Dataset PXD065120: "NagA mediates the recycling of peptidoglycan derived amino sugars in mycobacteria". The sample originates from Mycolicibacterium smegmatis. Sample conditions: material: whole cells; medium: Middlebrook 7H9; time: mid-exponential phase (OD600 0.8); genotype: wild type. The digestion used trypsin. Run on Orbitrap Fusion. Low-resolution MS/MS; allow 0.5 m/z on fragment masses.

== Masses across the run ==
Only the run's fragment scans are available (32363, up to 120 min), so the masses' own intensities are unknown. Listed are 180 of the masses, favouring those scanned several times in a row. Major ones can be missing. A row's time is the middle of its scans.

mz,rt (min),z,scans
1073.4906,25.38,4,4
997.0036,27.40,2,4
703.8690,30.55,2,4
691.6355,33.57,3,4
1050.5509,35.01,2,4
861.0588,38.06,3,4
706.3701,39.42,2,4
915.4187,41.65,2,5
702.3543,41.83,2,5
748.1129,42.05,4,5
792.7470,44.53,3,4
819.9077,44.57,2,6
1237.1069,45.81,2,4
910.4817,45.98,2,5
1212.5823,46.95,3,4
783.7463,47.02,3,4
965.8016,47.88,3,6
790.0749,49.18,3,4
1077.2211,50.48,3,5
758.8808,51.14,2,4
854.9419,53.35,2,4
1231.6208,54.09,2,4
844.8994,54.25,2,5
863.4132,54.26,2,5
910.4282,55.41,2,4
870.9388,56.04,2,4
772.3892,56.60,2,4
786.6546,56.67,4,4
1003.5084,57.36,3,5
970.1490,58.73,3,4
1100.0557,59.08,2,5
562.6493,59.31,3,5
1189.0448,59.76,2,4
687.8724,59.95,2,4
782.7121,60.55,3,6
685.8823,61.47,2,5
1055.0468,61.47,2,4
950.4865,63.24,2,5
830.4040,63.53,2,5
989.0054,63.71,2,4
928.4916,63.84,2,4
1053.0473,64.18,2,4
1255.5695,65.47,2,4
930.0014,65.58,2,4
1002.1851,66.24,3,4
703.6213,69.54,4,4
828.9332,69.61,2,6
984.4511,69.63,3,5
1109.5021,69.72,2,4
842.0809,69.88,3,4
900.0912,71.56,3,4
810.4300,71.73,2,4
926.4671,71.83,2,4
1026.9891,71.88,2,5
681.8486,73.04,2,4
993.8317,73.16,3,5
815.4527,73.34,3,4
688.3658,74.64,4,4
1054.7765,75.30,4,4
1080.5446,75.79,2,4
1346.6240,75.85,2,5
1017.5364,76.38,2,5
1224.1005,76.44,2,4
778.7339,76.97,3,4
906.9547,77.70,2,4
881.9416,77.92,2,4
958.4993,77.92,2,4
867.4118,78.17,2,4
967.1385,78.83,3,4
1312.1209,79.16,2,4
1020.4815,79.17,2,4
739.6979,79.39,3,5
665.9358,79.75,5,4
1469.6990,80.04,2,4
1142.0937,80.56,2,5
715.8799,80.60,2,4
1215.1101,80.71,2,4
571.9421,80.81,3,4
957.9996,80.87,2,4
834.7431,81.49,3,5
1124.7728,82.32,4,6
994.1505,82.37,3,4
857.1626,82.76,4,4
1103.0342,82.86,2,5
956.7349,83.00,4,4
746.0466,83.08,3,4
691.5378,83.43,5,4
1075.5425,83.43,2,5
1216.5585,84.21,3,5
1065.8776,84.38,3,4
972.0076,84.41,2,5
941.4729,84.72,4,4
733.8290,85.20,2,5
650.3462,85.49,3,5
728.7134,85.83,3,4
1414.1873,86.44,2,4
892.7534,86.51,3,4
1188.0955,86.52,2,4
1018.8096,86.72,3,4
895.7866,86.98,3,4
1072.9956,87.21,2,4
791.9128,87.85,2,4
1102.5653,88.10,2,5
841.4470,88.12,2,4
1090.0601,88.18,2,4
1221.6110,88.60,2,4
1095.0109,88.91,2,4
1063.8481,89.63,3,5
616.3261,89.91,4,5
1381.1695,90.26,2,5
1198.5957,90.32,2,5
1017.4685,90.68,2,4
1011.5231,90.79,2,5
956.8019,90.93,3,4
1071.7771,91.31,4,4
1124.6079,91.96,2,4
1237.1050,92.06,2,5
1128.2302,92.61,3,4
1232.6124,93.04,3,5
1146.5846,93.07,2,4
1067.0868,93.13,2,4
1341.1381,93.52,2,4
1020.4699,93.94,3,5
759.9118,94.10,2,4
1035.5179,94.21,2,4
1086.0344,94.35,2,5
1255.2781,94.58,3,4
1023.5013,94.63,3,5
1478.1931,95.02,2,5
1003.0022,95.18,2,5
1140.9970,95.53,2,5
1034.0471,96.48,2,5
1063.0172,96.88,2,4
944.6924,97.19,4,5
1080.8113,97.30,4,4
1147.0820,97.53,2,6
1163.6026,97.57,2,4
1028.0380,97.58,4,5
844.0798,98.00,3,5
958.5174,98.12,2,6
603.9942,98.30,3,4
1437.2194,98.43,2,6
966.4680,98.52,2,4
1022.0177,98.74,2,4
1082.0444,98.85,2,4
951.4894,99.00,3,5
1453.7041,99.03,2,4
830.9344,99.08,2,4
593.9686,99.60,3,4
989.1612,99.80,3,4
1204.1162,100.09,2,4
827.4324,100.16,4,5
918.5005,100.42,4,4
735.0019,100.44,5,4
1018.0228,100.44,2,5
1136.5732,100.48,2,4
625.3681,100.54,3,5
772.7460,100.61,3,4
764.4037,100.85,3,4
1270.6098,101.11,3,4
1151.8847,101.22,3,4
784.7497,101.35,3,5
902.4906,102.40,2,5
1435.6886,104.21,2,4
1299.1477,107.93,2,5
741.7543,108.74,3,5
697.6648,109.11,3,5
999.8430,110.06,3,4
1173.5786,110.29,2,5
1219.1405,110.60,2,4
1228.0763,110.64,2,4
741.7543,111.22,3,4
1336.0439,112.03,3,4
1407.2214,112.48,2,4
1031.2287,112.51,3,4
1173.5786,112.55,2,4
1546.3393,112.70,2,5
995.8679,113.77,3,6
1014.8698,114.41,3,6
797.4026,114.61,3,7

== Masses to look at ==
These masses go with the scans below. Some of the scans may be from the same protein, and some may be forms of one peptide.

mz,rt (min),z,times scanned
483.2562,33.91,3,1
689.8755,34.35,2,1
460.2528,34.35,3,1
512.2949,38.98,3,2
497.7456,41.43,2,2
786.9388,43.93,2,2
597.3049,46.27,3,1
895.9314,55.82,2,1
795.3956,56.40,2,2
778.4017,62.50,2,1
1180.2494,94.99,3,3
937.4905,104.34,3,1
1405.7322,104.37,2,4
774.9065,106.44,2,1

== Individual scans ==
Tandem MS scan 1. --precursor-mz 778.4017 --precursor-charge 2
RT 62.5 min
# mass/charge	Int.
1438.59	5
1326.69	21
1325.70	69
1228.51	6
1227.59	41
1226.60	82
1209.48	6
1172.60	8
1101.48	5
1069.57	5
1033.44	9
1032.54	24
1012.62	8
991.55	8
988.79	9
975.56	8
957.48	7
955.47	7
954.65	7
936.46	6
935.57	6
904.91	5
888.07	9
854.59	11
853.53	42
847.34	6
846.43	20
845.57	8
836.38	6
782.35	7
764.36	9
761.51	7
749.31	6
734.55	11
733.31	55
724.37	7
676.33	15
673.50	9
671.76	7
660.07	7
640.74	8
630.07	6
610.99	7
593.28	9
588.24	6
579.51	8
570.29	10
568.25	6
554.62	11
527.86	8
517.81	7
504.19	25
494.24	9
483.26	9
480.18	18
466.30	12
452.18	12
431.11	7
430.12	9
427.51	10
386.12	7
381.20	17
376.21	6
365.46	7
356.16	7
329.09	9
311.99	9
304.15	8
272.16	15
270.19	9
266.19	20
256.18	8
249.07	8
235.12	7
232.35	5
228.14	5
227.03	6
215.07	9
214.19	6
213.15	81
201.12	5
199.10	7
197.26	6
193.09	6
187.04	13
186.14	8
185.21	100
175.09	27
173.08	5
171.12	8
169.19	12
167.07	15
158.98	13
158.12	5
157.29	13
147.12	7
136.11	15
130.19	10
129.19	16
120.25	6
Possible peptides:
#1 LVDDELATELAPGGR, 60%
From: Secreted protein (MSMEI_6738, I7GGS4), if the peptide is right
Ions assigned: 175.09 = y1 | 185.21 = a2 | 213.15 = b2 | 215.07 = y2-NH3 | 272.16 = y3-NH3 | 386.12 = y4 | 570.29 = y6 | 782.35 = y8-H2O

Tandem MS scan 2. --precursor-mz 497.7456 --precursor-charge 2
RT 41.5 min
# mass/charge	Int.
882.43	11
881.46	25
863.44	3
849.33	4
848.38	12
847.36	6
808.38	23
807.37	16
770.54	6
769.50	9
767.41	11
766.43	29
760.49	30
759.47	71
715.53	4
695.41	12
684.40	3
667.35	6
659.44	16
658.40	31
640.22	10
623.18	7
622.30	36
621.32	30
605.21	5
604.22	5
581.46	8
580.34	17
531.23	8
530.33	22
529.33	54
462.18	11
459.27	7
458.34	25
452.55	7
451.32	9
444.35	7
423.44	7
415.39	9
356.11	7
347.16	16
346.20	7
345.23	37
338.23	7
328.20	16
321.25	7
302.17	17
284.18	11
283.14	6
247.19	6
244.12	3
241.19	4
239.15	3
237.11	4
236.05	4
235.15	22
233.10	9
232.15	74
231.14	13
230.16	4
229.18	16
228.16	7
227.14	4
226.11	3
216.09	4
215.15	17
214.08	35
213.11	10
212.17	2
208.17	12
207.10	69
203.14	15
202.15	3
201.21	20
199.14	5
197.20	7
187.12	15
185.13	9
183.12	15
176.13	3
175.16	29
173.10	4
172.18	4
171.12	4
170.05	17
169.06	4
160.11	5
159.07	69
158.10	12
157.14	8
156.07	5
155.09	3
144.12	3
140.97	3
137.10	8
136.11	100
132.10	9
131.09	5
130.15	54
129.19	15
Possible peptides:
#1 LDADEIYR, 90%
From: Oxppcycle protein OpcA (opcA, I7G8F6)
Ions assigned: 136.11 = Imm-Y | 157.14 = y1-H2O | 158.10 = y1-NH3 | 175.16 = y1 | 201.21 = a2 | 229.18 = b2 | 321.25 = y2-NH3 | 338.23 = y2 | 415.39 = b4 | 451.32 = y3 | 580.34 = y4 | 581.46 = y4 M+1 | 695.41 = y5 | 766.43 = y6 | 767.41 = y6 M+1 | 863.44 = y7-H2O | 881.46 = y7 | 882.43 = y7 M+1

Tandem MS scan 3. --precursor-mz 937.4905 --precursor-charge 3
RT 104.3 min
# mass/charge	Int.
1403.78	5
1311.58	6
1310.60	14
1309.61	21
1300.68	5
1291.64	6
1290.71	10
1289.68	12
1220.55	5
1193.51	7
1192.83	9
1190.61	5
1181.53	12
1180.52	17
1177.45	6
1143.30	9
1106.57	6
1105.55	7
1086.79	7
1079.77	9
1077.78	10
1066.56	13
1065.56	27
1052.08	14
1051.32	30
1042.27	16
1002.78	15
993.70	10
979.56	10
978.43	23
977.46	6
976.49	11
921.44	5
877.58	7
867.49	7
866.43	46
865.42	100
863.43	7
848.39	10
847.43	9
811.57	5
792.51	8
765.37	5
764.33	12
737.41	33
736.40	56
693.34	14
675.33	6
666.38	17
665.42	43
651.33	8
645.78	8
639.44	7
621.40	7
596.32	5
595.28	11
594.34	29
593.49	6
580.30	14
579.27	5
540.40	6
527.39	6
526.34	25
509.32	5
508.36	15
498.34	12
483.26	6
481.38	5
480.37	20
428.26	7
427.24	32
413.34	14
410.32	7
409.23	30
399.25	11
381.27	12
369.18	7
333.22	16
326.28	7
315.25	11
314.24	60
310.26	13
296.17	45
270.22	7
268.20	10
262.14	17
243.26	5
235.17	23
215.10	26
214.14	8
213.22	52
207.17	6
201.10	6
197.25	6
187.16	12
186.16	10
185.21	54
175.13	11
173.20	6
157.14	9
Possible peptides:
#1 VLTLVIAPHTEDLVEDSIEAANFASR, 99%
From: Oxppcycle protein OpcA (opcA, I7G8F6)
Ions assigned: 157.14 = y1-H2O | 175.13 = y1 | 185.21 = a2 | 213.22 = b2 | 262.14 = y2 | 296.17 = b3-H2O | 314.24 = b3 | 333.22 = y3 | 409.23 = b4-H2O | 410.32 = b4-H2O M+1 | 427.24 = b4 | 428.26 = b4 M+1 | 480.37 = y4 | 481.38 = y4 M+1 | 498.34 = a5 | 508.36 = b5-H2O | 509.32 = b5-H2O M+1 | 526.34 = b5 | 527.39 = b5 M+1 | 594.34 = y5 | 595.28 = y5 M+1 | 621.40 = b6-H2O | 639.44 = b6 | 665.42 = y6 | 666.38 = y6 M+1 | 736.40 = y7 | 737.41 = y7 M+1 | 847.43 = y8-H2O | 848.39 = y8-NH3 | 865.42 = y8 | 866.43 = y8 M+1 | 978.43 = y9 | 979.56 = y9 M+1 | 1002.78 = y18²⁺ | 1051.32 = y19²⁺ | 1065.56 = y10 | 1066.56 = y10 M+1 | 1086.79 = y20²⁺ | 1143.30 = y21²⁺ | 1180.52 = y11 | 1181.53 = y11 M+1 | 1192.83 = y22²⁺ | 1289.68 = b12 | 1290.71 = b12 M+1 | 1309.61 = y12 | 1310.60 = y12 M+1

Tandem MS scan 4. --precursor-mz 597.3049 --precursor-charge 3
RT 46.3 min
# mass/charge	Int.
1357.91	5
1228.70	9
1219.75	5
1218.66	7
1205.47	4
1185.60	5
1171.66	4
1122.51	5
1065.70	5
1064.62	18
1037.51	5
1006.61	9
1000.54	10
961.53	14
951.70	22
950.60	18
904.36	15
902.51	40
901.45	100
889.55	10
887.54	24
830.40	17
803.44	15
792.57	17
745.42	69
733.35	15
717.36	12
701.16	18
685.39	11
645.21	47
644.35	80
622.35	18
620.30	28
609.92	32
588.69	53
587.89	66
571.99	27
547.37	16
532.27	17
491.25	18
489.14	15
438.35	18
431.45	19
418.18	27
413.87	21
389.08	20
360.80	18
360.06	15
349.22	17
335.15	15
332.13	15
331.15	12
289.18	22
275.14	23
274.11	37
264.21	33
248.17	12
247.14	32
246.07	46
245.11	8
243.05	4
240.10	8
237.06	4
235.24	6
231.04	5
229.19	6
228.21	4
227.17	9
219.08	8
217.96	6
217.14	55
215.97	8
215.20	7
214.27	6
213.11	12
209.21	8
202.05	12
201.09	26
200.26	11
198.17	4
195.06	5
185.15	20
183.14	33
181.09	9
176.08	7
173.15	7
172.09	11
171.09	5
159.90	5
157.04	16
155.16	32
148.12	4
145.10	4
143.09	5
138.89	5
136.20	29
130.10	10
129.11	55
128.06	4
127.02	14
Possible peptides:
#1 MIVDLPDTSTNDVNKK, 90%
From: Oxppcycle protein OpcA (opcA, I7G8F6)
Ions assigned: 129.11 = y1-H2O | 195.06 = y3²⁺ | 217.14 = a2 | 227.17 = b2-H2O | 245.11 = b2 | 389.08 = y3 | 609.92 = y11²⁺ | 717.36 = y6 | 830.40 = y15²⁺ | 1006.61 = y9 | 1218.66 = y11 | 1219.75 = y11 M+1

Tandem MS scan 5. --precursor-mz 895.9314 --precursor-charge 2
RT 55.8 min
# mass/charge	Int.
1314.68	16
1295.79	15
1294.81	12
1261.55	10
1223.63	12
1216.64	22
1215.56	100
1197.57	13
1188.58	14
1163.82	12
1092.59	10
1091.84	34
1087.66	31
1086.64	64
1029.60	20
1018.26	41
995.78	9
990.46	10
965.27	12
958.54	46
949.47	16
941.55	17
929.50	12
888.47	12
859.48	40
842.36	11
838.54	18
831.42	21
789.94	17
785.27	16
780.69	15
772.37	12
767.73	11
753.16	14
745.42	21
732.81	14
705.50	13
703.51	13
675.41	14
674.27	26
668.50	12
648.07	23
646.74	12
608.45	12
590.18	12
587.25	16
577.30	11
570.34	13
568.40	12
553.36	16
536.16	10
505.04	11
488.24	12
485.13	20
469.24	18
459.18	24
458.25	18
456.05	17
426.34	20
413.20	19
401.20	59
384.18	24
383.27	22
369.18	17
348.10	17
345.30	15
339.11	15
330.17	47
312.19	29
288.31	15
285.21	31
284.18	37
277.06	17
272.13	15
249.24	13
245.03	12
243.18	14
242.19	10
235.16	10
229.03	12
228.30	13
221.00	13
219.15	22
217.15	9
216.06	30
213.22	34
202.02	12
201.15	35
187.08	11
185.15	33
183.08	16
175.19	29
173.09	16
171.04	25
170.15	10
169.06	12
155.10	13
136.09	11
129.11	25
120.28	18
Possible peptides:
#1 EAEFVEGAVNASSVPER, 99%
From: Glycosyl hydrolase family protein 76 (MSMEG_0740, A0QQF8)
Ions assigned: 173.09 = a2 | 175.19 = y1 | 183.08 = b2-H2O | 201.15 = b2 | 312.19 = b3-H2O | 330.17 = b3 | 383.27 = y3-H2O | 401.20 = y3 | 459.18 = b4-H2O | 570.34 = y5-NH3 | 587.25 = y5 | 608.45 = y12²⁺ | 674.27 = y6 | 675.41 = y6 M+1 | 705.50 = b6 | 745.42 = y7 | 831.42 = y16²⁺ | 859.48 = y8 | 941.55 = y9-NH3 | 958.54 = y9 | 1029.60 = y10 | 1086.64 = y11 | 1087.66 = y11 M+1 | 1215.56 = y12 | 1216.64 = y12 M+1 | 1314.68 = y13

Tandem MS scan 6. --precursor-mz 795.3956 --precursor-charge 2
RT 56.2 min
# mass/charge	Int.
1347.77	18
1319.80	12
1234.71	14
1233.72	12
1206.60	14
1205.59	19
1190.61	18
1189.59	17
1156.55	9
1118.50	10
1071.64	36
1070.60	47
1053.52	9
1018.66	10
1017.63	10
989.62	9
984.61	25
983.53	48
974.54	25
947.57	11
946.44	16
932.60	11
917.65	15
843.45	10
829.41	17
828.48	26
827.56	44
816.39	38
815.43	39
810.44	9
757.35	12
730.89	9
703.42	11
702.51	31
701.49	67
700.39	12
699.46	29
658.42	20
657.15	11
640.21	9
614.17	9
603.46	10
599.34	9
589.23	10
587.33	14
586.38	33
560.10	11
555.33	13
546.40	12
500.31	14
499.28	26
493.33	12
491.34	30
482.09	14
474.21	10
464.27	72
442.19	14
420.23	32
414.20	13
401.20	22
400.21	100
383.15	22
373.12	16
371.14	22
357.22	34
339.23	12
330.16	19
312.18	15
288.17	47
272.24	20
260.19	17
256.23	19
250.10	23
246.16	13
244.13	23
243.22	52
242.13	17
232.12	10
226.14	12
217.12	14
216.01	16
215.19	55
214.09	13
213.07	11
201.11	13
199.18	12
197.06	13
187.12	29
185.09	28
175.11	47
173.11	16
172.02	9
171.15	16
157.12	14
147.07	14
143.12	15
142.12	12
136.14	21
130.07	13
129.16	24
Possible peptides:
#1 ITDATNGTDPLAC[Carbamidomethyl]IK, 99%
From: Oxppcycle protein OpcA (opcA, I7G8F6)
Ions assigned: 129.16 = y1-H2O | 147.07 = y1 | 187.12 = a2 | 215.19 = b2 | 243.22 = y2-NH3 | 260.19 = y2 | 312.18 = b3-H2O | 330.16 = b3 | 383.15 = b4-H2O | 401.20 = b4 | 420.23 = y3 | 474.21 = a5 or y4-NH3 | 491.34 = y4 | 586.38 = y5-H2O | 599.34 = b6-NH3 | 701.49 = y6 | 702.51 = y6 M+1 | 757.35 = b8-NH3 | 917.65 = y8 | 974.54 = y9 | 1189.59 = y11

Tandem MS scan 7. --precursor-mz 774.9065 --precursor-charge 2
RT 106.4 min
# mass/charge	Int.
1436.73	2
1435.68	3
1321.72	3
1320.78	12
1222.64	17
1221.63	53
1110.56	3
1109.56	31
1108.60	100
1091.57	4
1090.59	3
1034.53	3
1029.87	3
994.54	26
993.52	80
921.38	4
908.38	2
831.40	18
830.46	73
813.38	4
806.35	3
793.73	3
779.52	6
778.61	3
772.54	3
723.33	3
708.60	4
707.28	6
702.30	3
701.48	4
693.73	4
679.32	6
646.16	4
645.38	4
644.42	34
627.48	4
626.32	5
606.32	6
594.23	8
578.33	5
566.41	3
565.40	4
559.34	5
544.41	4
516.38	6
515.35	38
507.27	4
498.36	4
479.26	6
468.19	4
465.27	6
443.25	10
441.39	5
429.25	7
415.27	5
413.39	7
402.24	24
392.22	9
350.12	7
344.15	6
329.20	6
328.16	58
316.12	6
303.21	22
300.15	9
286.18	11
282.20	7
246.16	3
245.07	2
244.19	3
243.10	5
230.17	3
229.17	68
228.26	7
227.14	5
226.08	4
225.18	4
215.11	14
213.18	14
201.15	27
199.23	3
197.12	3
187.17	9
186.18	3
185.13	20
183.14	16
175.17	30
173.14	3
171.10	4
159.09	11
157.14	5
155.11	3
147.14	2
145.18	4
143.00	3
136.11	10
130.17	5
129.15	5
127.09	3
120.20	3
Possible peptides:
#1 LDVLDYWELVQR, 99%
From: Methylenetetrahydrofolate reductase (MSMEI_6470, I7GG10)
Ions assigned: 136.11 = Imm-Y | 157.14 = y1-H2O | 159.09 = Imm-W | 175.17 = y1 | 201.15 = a2 | 229.17 = b2 | 286.18 = y2-NH3 | 300.15 = a3 | 303.21 = y2 | 328.16 = b3 | 402.24 = y3 | 413.39 = a4 | 441.39 = b4 | 498.36 = y4-NH3 | 515.35 = y4 | 516.38 = y4 M+1 | 626.32 = y5-H2O | 644.42 = y5 | 645.38 = y5 M+1 | 830.46 = y6 | 831.40 = y6 M+1 | 993.52 = y7 | 994.54 = y7 M+1 | 1034.53 = b8 | 1090.59 = y8-H2O | 1091.57 = y8-NH3 | 1108.60 = y8 | 1109.56 = y8 M+1 | 1221.63 = y9 | 1222.64 = y9 M+1 | 1320.78 = y10 | 1321.72 = y10 M+1 | 1435.68 = y11 | 1436.73 = y11 M+1

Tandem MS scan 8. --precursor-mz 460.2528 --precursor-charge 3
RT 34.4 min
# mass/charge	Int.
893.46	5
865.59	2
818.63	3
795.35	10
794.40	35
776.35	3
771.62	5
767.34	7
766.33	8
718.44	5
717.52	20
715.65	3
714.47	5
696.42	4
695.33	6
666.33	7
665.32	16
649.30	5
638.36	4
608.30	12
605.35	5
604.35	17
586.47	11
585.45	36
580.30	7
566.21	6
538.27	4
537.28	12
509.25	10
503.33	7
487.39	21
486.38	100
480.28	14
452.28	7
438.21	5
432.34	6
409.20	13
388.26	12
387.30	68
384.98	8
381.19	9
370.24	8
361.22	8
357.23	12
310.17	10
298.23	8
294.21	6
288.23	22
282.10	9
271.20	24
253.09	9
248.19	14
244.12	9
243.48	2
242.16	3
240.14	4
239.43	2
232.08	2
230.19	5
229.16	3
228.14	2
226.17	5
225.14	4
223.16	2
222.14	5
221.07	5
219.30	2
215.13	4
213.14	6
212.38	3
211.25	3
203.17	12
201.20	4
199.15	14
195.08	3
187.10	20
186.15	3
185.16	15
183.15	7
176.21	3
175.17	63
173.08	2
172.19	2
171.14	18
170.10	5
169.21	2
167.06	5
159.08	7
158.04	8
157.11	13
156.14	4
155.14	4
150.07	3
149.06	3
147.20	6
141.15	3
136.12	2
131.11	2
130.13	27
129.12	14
Possible peptides:
#1 VGHDAGAGEVVVLR, 99%
From: Oxppcycle protein OpcA (opcA, I7G8F6)
Ions assigned: 129.12 = a2 | 157.11 = b2 | 175.17 = y1 | 271.20 = y2-NH3 | 288.23 = y2 | 294.21 = b3 | 370.24 = y3-NH3 | 381.19 = a4 | 387.30 = y3 | 388.26 = y3 M+1 | 409.20 = b4 | 480.28 = b5 | 486.38 = y4 | 487.39 = y4 M+1 | 509.25 = a6 | 537.28 = b6 | 538.27 = b6 M+1 | 585.45 = y5 | 586.47 = y5 M+1 | 608.30 = b7 | 665.32 = b8 | 666.33 = b8 M+1 | 714.47 = y6 | 715.65 = y6 M+1 | 794.40 = b9 | 795.35 = b9 M+1 | 893.46 = b10

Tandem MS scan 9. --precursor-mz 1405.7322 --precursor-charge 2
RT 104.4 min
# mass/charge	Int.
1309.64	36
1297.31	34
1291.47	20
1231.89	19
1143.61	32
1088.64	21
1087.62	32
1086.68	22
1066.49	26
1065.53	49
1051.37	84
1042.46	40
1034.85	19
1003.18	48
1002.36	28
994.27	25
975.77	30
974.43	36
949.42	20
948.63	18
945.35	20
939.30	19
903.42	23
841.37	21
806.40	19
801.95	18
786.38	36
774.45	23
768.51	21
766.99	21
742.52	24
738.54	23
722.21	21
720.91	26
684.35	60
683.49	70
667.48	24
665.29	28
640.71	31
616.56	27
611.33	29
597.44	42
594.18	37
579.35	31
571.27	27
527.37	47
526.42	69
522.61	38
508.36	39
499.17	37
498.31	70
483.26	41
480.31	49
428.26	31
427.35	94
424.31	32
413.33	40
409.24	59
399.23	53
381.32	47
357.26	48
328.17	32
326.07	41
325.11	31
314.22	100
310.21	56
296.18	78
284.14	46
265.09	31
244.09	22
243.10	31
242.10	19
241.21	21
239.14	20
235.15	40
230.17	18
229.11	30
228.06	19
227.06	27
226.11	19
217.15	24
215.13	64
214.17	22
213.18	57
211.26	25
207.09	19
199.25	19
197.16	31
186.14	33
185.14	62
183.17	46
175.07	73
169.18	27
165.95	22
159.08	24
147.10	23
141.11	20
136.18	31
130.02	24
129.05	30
The same neutral mass as scan 3, in a different charge state and at about the same time. Recurring here: scan 3's b5, y1, y4, y5, y6, y10, y12 and y20²⁺.
Possible peptides:
#1 VLTLVIAPHTEDLVEDSIEAANFASR, 99%
From: Oxppcycle protein OpcA (opcA, I7G8F6)
Ions assigned: 175.07 = y1 | 185.14 = a2 | 213.18 = b2 | 296.18 = b3-H2O | 314.22 = b3 | 427.35 = b4 | 428.26 = b4 M+1 | 480.31 = y4 | 508.36 = b5-H2O | 526.42 = b5 | 594.18 = y5 | 665.29 = y6 | 1065.53 = y10 | 1066.49 = y10 M+1 | 1086.68 = y20²⁺ | 1309.64 = y12

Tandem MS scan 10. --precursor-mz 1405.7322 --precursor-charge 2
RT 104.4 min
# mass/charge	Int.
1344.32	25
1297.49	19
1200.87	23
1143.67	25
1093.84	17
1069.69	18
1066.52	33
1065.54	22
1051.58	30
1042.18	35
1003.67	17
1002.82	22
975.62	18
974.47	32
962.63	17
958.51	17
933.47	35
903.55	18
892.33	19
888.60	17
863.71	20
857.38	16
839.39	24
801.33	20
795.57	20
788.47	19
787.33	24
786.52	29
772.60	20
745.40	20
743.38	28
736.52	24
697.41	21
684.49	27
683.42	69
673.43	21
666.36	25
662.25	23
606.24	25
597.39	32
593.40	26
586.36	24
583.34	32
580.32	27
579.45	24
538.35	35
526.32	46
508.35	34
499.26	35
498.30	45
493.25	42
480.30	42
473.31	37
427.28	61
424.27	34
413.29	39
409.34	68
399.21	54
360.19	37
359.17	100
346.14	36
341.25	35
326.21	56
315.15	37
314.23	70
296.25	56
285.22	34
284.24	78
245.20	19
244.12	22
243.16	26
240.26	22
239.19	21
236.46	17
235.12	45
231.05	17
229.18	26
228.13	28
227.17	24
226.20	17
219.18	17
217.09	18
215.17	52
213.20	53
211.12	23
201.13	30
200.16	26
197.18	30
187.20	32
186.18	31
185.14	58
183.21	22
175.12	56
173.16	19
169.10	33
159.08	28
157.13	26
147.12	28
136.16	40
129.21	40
Same precursor as scan 9 and at about the same time. Recurring here: that scan's b2, b3, b4, b5, y1, y4 and y10.
Possible peptides:
#1 VLTLVIAPHTEDLVEDSIEAANFASR, 85%
From: Oxppcycle protein OpcA (opcA, I7G8F6)
Ions assigned: 157.13 = y1-H2O | 175.12 = y1 | 185.14 = a2 | 213.20 = b2 | 296.25 = b3-H2O | 314.23 = b3 | 409.34 = b4-H2O | 427.28 = b4 | 480.30 = y4 | 508.35 = b5-H2O | 526.32 = b5 | 736.52 = y7 | 1065.54 = y10

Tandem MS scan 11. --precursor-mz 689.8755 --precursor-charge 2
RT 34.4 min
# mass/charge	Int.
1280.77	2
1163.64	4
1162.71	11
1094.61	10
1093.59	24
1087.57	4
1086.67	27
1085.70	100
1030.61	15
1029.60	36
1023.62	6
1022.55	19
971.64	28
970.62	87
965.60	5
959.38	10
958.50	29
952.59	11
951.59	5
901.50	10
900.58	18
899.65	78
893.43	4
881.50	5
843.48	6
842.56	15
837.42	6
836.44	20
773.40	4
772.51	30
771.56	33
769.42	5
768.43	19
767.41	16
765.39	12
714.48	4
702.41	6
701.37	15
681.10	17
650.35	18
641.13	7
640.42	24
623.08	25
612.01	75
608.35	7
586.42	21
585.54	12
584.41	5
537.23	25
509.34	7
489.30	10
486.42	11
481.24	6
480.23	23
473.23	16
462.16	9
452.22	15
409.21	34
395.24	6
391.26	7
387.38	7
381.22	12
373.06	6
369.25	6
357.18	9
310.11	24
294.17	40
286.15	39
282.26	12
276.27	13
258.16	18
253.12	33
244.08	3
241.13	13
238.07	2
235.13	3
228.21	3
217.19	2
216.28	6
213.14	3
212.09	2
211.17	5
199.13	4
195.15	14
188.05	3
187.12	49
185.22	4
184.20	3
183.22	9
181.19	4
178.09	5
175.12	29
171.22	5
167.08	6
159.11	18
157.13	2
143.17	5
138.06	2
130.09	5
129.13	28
Same neutral mass as scan 8, in a different charge state and at about the same time. Recurring here: that scan's b6, b7, b10, y1, y3, y4, y5 and y6.
Possible peptides:
#1 VGHDAGAGEVVVLR, 99%
From: Oxppcycle protein OpcA (opcA, I7G8F6)
Ions assigned: 129.13 = a2 | 175.12 = y1 | 276.27 = b3-H2O | 294.17 = b3 | 369.25 = y3-H2O | 381.22 = a4 | 387.38 = y3 | 391.26 = b4-H2O | 409.21 = b4 | 452.22 = a5 | 462.16 = b5-H2O | 480.23 = b5 | 481.24 = b5 M+1 | 486.42 = y4 | 509.34 = a6 | 537.23 = b6 | 585.54 = y5 | 608.35 = b7 | 612.01 = y12²⁺ | 640.42 = y13²⁺ | 681.10 = precursor-H2O²⁺ | 714.48 = y6 | 771.56 = y7 | 842.56 = y8 | 843.48 = y8 M+1 | 881.50 = y9-H2O | 893.43 = b10 | 899.65 = y9 | 900.58 = y9 M+1 | 952.59 = y10-H2O | 970.62 = y10 | 971.64 = y10 M+1 | 1085.70 = y11 | 1086.67 = y11 M+1

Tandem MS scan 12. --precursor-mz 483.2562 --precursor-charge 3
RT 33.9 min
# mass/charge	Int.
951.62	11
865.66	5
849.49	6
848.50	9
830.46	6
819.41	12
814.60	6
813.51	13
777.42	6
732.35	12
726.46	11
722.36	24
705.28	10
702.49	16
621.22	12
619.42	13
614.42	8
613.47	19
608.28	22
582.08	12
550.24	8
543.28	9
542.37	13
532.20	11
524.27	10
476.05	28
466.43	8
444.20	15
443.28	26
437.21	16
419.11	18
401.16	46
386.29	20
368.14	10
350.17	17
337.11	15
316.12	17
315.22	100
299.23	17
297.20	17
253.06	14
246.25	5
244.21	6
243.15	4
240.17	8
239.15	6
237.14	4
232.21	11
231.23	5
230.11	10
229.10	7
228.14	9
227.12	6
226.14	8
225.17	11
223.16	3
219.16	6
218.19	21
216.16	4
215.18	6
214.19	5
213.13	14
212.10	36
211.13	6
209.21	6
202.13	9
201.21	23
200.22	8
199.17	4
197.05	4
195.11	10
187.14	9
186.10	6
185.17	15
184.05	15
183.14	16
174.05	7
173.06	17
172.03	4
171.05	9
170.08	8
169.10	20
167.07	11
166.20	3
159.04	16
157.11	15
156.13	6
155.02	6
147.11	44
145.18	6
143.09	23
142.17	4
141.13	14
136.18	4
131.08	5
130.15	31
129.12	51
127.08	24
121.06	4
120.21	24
Possible peptides:
#1 GDIPDHSIAVGAPAK, 99%
From: Hexapeptide transferase family protein (MSMEI_1024, I7FB24)
Ions assigned: 129.12 = y1-H2O | 145.18 = a2 | 147.11 = y1 | 173.06 = b2 | 218.19 = y2 | 297.20 = y3-H2O | 315.22 = y3 | 386.29 = y4 | 443.28 = y5 | 476.05 = y10²⁺ | 542.37 = y6 | 582.08 = y12²⁺ | 613.47 = y7 | 614.42 = y7 M+1 | 722.36 = b7 | 726.46 = y8 | 813.51 = y9 | 814.60 = y9 M+1

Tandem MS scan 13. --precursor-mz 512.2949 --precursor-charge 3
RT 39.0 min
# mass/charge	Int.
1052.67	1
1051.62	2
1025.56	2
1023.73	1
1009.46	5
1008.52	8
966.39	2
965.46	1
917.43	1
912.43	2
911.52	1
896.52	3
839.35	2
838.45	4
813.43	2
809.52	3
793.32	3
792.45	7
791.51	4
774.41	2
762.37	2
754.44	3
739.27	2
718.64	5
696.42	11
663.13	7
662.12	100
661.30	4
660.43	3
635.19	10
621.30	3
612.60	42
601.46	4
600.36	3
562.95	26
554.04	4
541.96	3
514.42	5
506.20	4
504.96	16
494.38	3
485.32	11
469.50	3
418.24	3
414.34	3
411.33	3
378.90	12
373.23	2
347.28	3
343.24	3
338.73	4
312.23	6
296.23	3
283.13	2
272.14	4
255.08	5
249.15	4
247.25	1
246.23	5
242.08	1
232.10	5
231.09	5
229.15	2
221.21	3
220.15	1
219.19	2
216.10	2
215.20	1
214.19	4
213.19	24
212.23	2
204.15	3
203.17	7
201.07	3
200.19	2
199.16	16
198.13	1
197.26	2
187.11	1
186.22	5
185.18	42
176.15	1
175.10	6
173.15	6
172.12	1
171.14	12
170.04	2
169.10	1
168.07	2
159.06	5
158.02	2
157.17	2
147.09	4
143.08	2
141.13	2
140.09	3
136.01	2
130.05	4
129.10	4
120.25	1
Possible peptides:
#1 VIVVVPGDRDAAAPR, 99%
From: Oxppcycle protein OpcA (opcA, I7G8F6)
Ions assigned: 175.10 = y1 | 185.18 = a2 | 213.19 = b2 | 272.14 = y2 | 312.23 = b3 | 343.24 = y3 | 378.90 = y7²⁺ | 411.33 = b4 | 414.34 = y4 | 485.32 = y5 | 562.95 = y11²⁺ | 600.36 = y6 | 612.60 = y12²⁺ | 662.12 = y13²⁺ | 718.64 = y14²⁺

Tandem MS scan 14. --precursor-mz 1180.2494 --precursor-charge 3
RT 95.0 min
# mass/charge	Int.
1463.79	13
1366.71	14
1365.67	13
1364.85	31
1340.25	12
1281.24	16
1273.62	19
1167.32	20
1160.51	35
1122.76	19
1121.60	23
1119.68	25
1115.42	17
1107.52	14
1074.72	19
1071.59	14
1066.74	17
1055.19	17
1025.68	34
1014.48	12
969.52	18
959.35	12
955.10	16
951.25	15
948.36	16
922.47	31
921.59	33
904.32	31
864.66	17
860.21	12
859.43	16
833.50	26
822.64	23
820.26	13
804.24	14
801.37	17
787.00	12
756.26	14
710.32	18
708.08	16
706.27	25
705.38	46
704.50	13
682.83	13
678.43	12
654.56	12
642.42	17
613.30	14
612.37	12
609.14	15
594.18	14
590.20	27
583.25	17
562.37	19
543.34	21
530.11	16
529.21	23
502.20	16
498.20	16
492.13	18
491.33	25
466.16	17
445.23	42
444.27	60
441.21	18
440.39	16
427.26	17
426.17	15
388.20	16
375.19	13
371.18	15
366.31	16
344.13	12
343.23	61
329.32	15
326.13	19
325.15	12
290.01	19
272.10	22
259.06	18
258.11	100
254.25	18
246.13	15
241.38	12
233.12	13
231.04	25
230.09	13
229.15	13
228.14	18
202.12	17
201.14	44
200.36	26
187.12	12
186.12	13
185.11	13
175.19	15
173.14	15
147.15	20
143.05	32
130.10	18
Possible peptides:
#1 AEGIPYTEVDIEGDPAAAEFVGSVNGGNHVVPTVK, 90%
From: Glutaredoxin domain-containing protein (MSMEG_1947, A0QTS5)
Ions assigned: 130.10 = y1-NH3 | 147.15 = y1 | 173.14 = a2 | 201.14 = b2 | 228.14 = y2-H2O | 246.13 = y2 | 258.11 = b3 | 343.23 = a4 | 371.18 = b4 | 427.26 = y4-NH3 | 444.27 = y4 | 543.34 = y5 | 613.30 = b6-H2O | 642.42 = y6 | 654.56 = y13²⁺ | 682.83 = y14²⁺ | 1025.68 = y21²⁺ | 1121.60 = y11 | 1122.76 = y11 M+1 | 1160.51 = b23²⁺ | 1364.85 = y14 | 1365.67 = y14 M+1 | 1463.79 = y15

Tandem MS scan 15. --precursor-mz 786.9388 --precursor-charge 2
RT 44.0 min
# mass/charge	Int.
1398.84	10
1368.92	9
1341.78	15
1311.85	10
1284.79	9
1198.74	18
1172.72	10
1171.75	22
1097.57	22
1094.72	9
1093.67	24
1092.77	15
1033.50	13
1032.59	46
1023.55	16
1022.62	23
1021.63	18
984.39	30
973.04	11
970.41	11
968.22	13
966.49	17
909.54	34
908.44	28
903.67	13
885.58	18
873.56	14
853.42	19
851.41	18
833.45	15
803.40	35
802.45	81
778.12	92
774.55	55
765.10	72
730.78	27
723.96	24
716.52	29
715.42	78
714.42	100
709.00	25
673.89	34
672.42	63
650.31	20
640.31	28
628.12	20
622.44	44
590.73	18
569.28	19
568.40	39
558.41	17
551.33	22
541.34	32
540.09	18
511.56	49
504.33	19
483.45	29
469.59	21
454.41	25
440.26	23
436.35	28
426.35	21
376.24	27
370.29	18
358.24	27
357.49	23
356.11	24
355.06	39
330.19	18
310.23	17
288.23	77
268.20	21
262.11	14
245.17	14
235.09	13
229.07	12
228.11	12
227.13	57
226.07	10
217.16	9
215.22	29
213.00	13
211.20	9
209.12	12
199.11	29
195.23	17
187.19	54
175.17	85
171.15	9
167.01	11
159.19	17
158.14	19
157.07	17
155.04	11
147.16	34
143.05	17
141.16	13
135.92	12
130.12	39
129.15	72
Possible peptides:
#1 ITGLREEGGALTLSR, 99%
From: Oxppcycle protein OpcA (opcA, I7G8F6)
Ions assigned: 158.14 = y1-NH3 | 175.17 = y1 | 187.19 = a2 | 215.22 = b2 | 245.17 = y2-NH3 | 262.11 = y2 | 358.24 = y3-NH3 | 541.34 = b5 | 774.55 = y8 | 778.12 = precursor-H2O²⁺ | 903.67 = y9 | 966.49 = b10-H2O | 1032.59 = y10 | 1033.50 = y10 M+1 | 1097.57 = b11 | 1198.74 = b12 | 1311.85 = b13 | 1341.78 = y13-NH3 | 1398.84 = b14

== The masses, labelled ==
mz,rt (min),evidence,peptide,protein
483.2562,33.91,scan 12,GDIPDHSIAVGAPAK,Hexapeptide transferase family protein (I7FB24)
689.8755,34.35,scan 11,VGHDAGAGEVVVLR,opcA
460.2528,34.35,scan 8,VGHDAGAGEVVVLR,opcA
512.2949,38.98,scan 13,VIVVVPGDRDAAAPR,opcA
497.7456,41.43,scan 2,LDADEIYR,opcA
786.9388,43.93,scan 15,ITGLREEGGALTLSR,opcA
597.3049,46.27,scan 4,MIVDLPDTSTNDVNKK,opcA
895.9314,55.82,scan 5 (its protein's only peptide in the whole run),EAEFVEGAVNASSVPER,Glycosyl hydrolase family protein 76 (A0QQF8) (rests on one peptide)
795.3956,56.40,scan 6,ITDATNGTDPLAC[Carbamidomethyl]IK,opcA
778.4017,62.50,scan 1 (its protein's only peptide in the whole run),LVDDELATELAPGGR (uncertain),"Secreted protein (I7GGS4), if the peptide is right (rests on one peptide)"
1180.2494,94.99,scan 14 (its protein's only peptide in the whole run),AEGIPYTEVDIEGDPAAAEFVGSVNGGNHVVPTVK,Glutaredoxin domain-containing protein (A0QTS5) (rests on one peptide)
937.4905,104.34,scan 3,VLTLVIAPHTEDLVEDSIEAANFASR,opcA
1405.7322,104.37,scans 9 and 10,VLTLVIAPHTEDLVEDSIEAANFASR,opcA
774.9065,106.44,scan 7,LDVLDYWELVQR,Methylenetetrahydrofolate reductase (I7GG10)

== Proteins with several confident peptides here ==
- Scans 2, 3, 4, 6, 8, 9, 10, 11, 13 and 15: 7 peptides of Oxppcycle protein OpcA (opcA, I7G8F6). These scans cover residues 1-57, 63-77, 84-97, 145-159 and 284-291 of its 303 residues.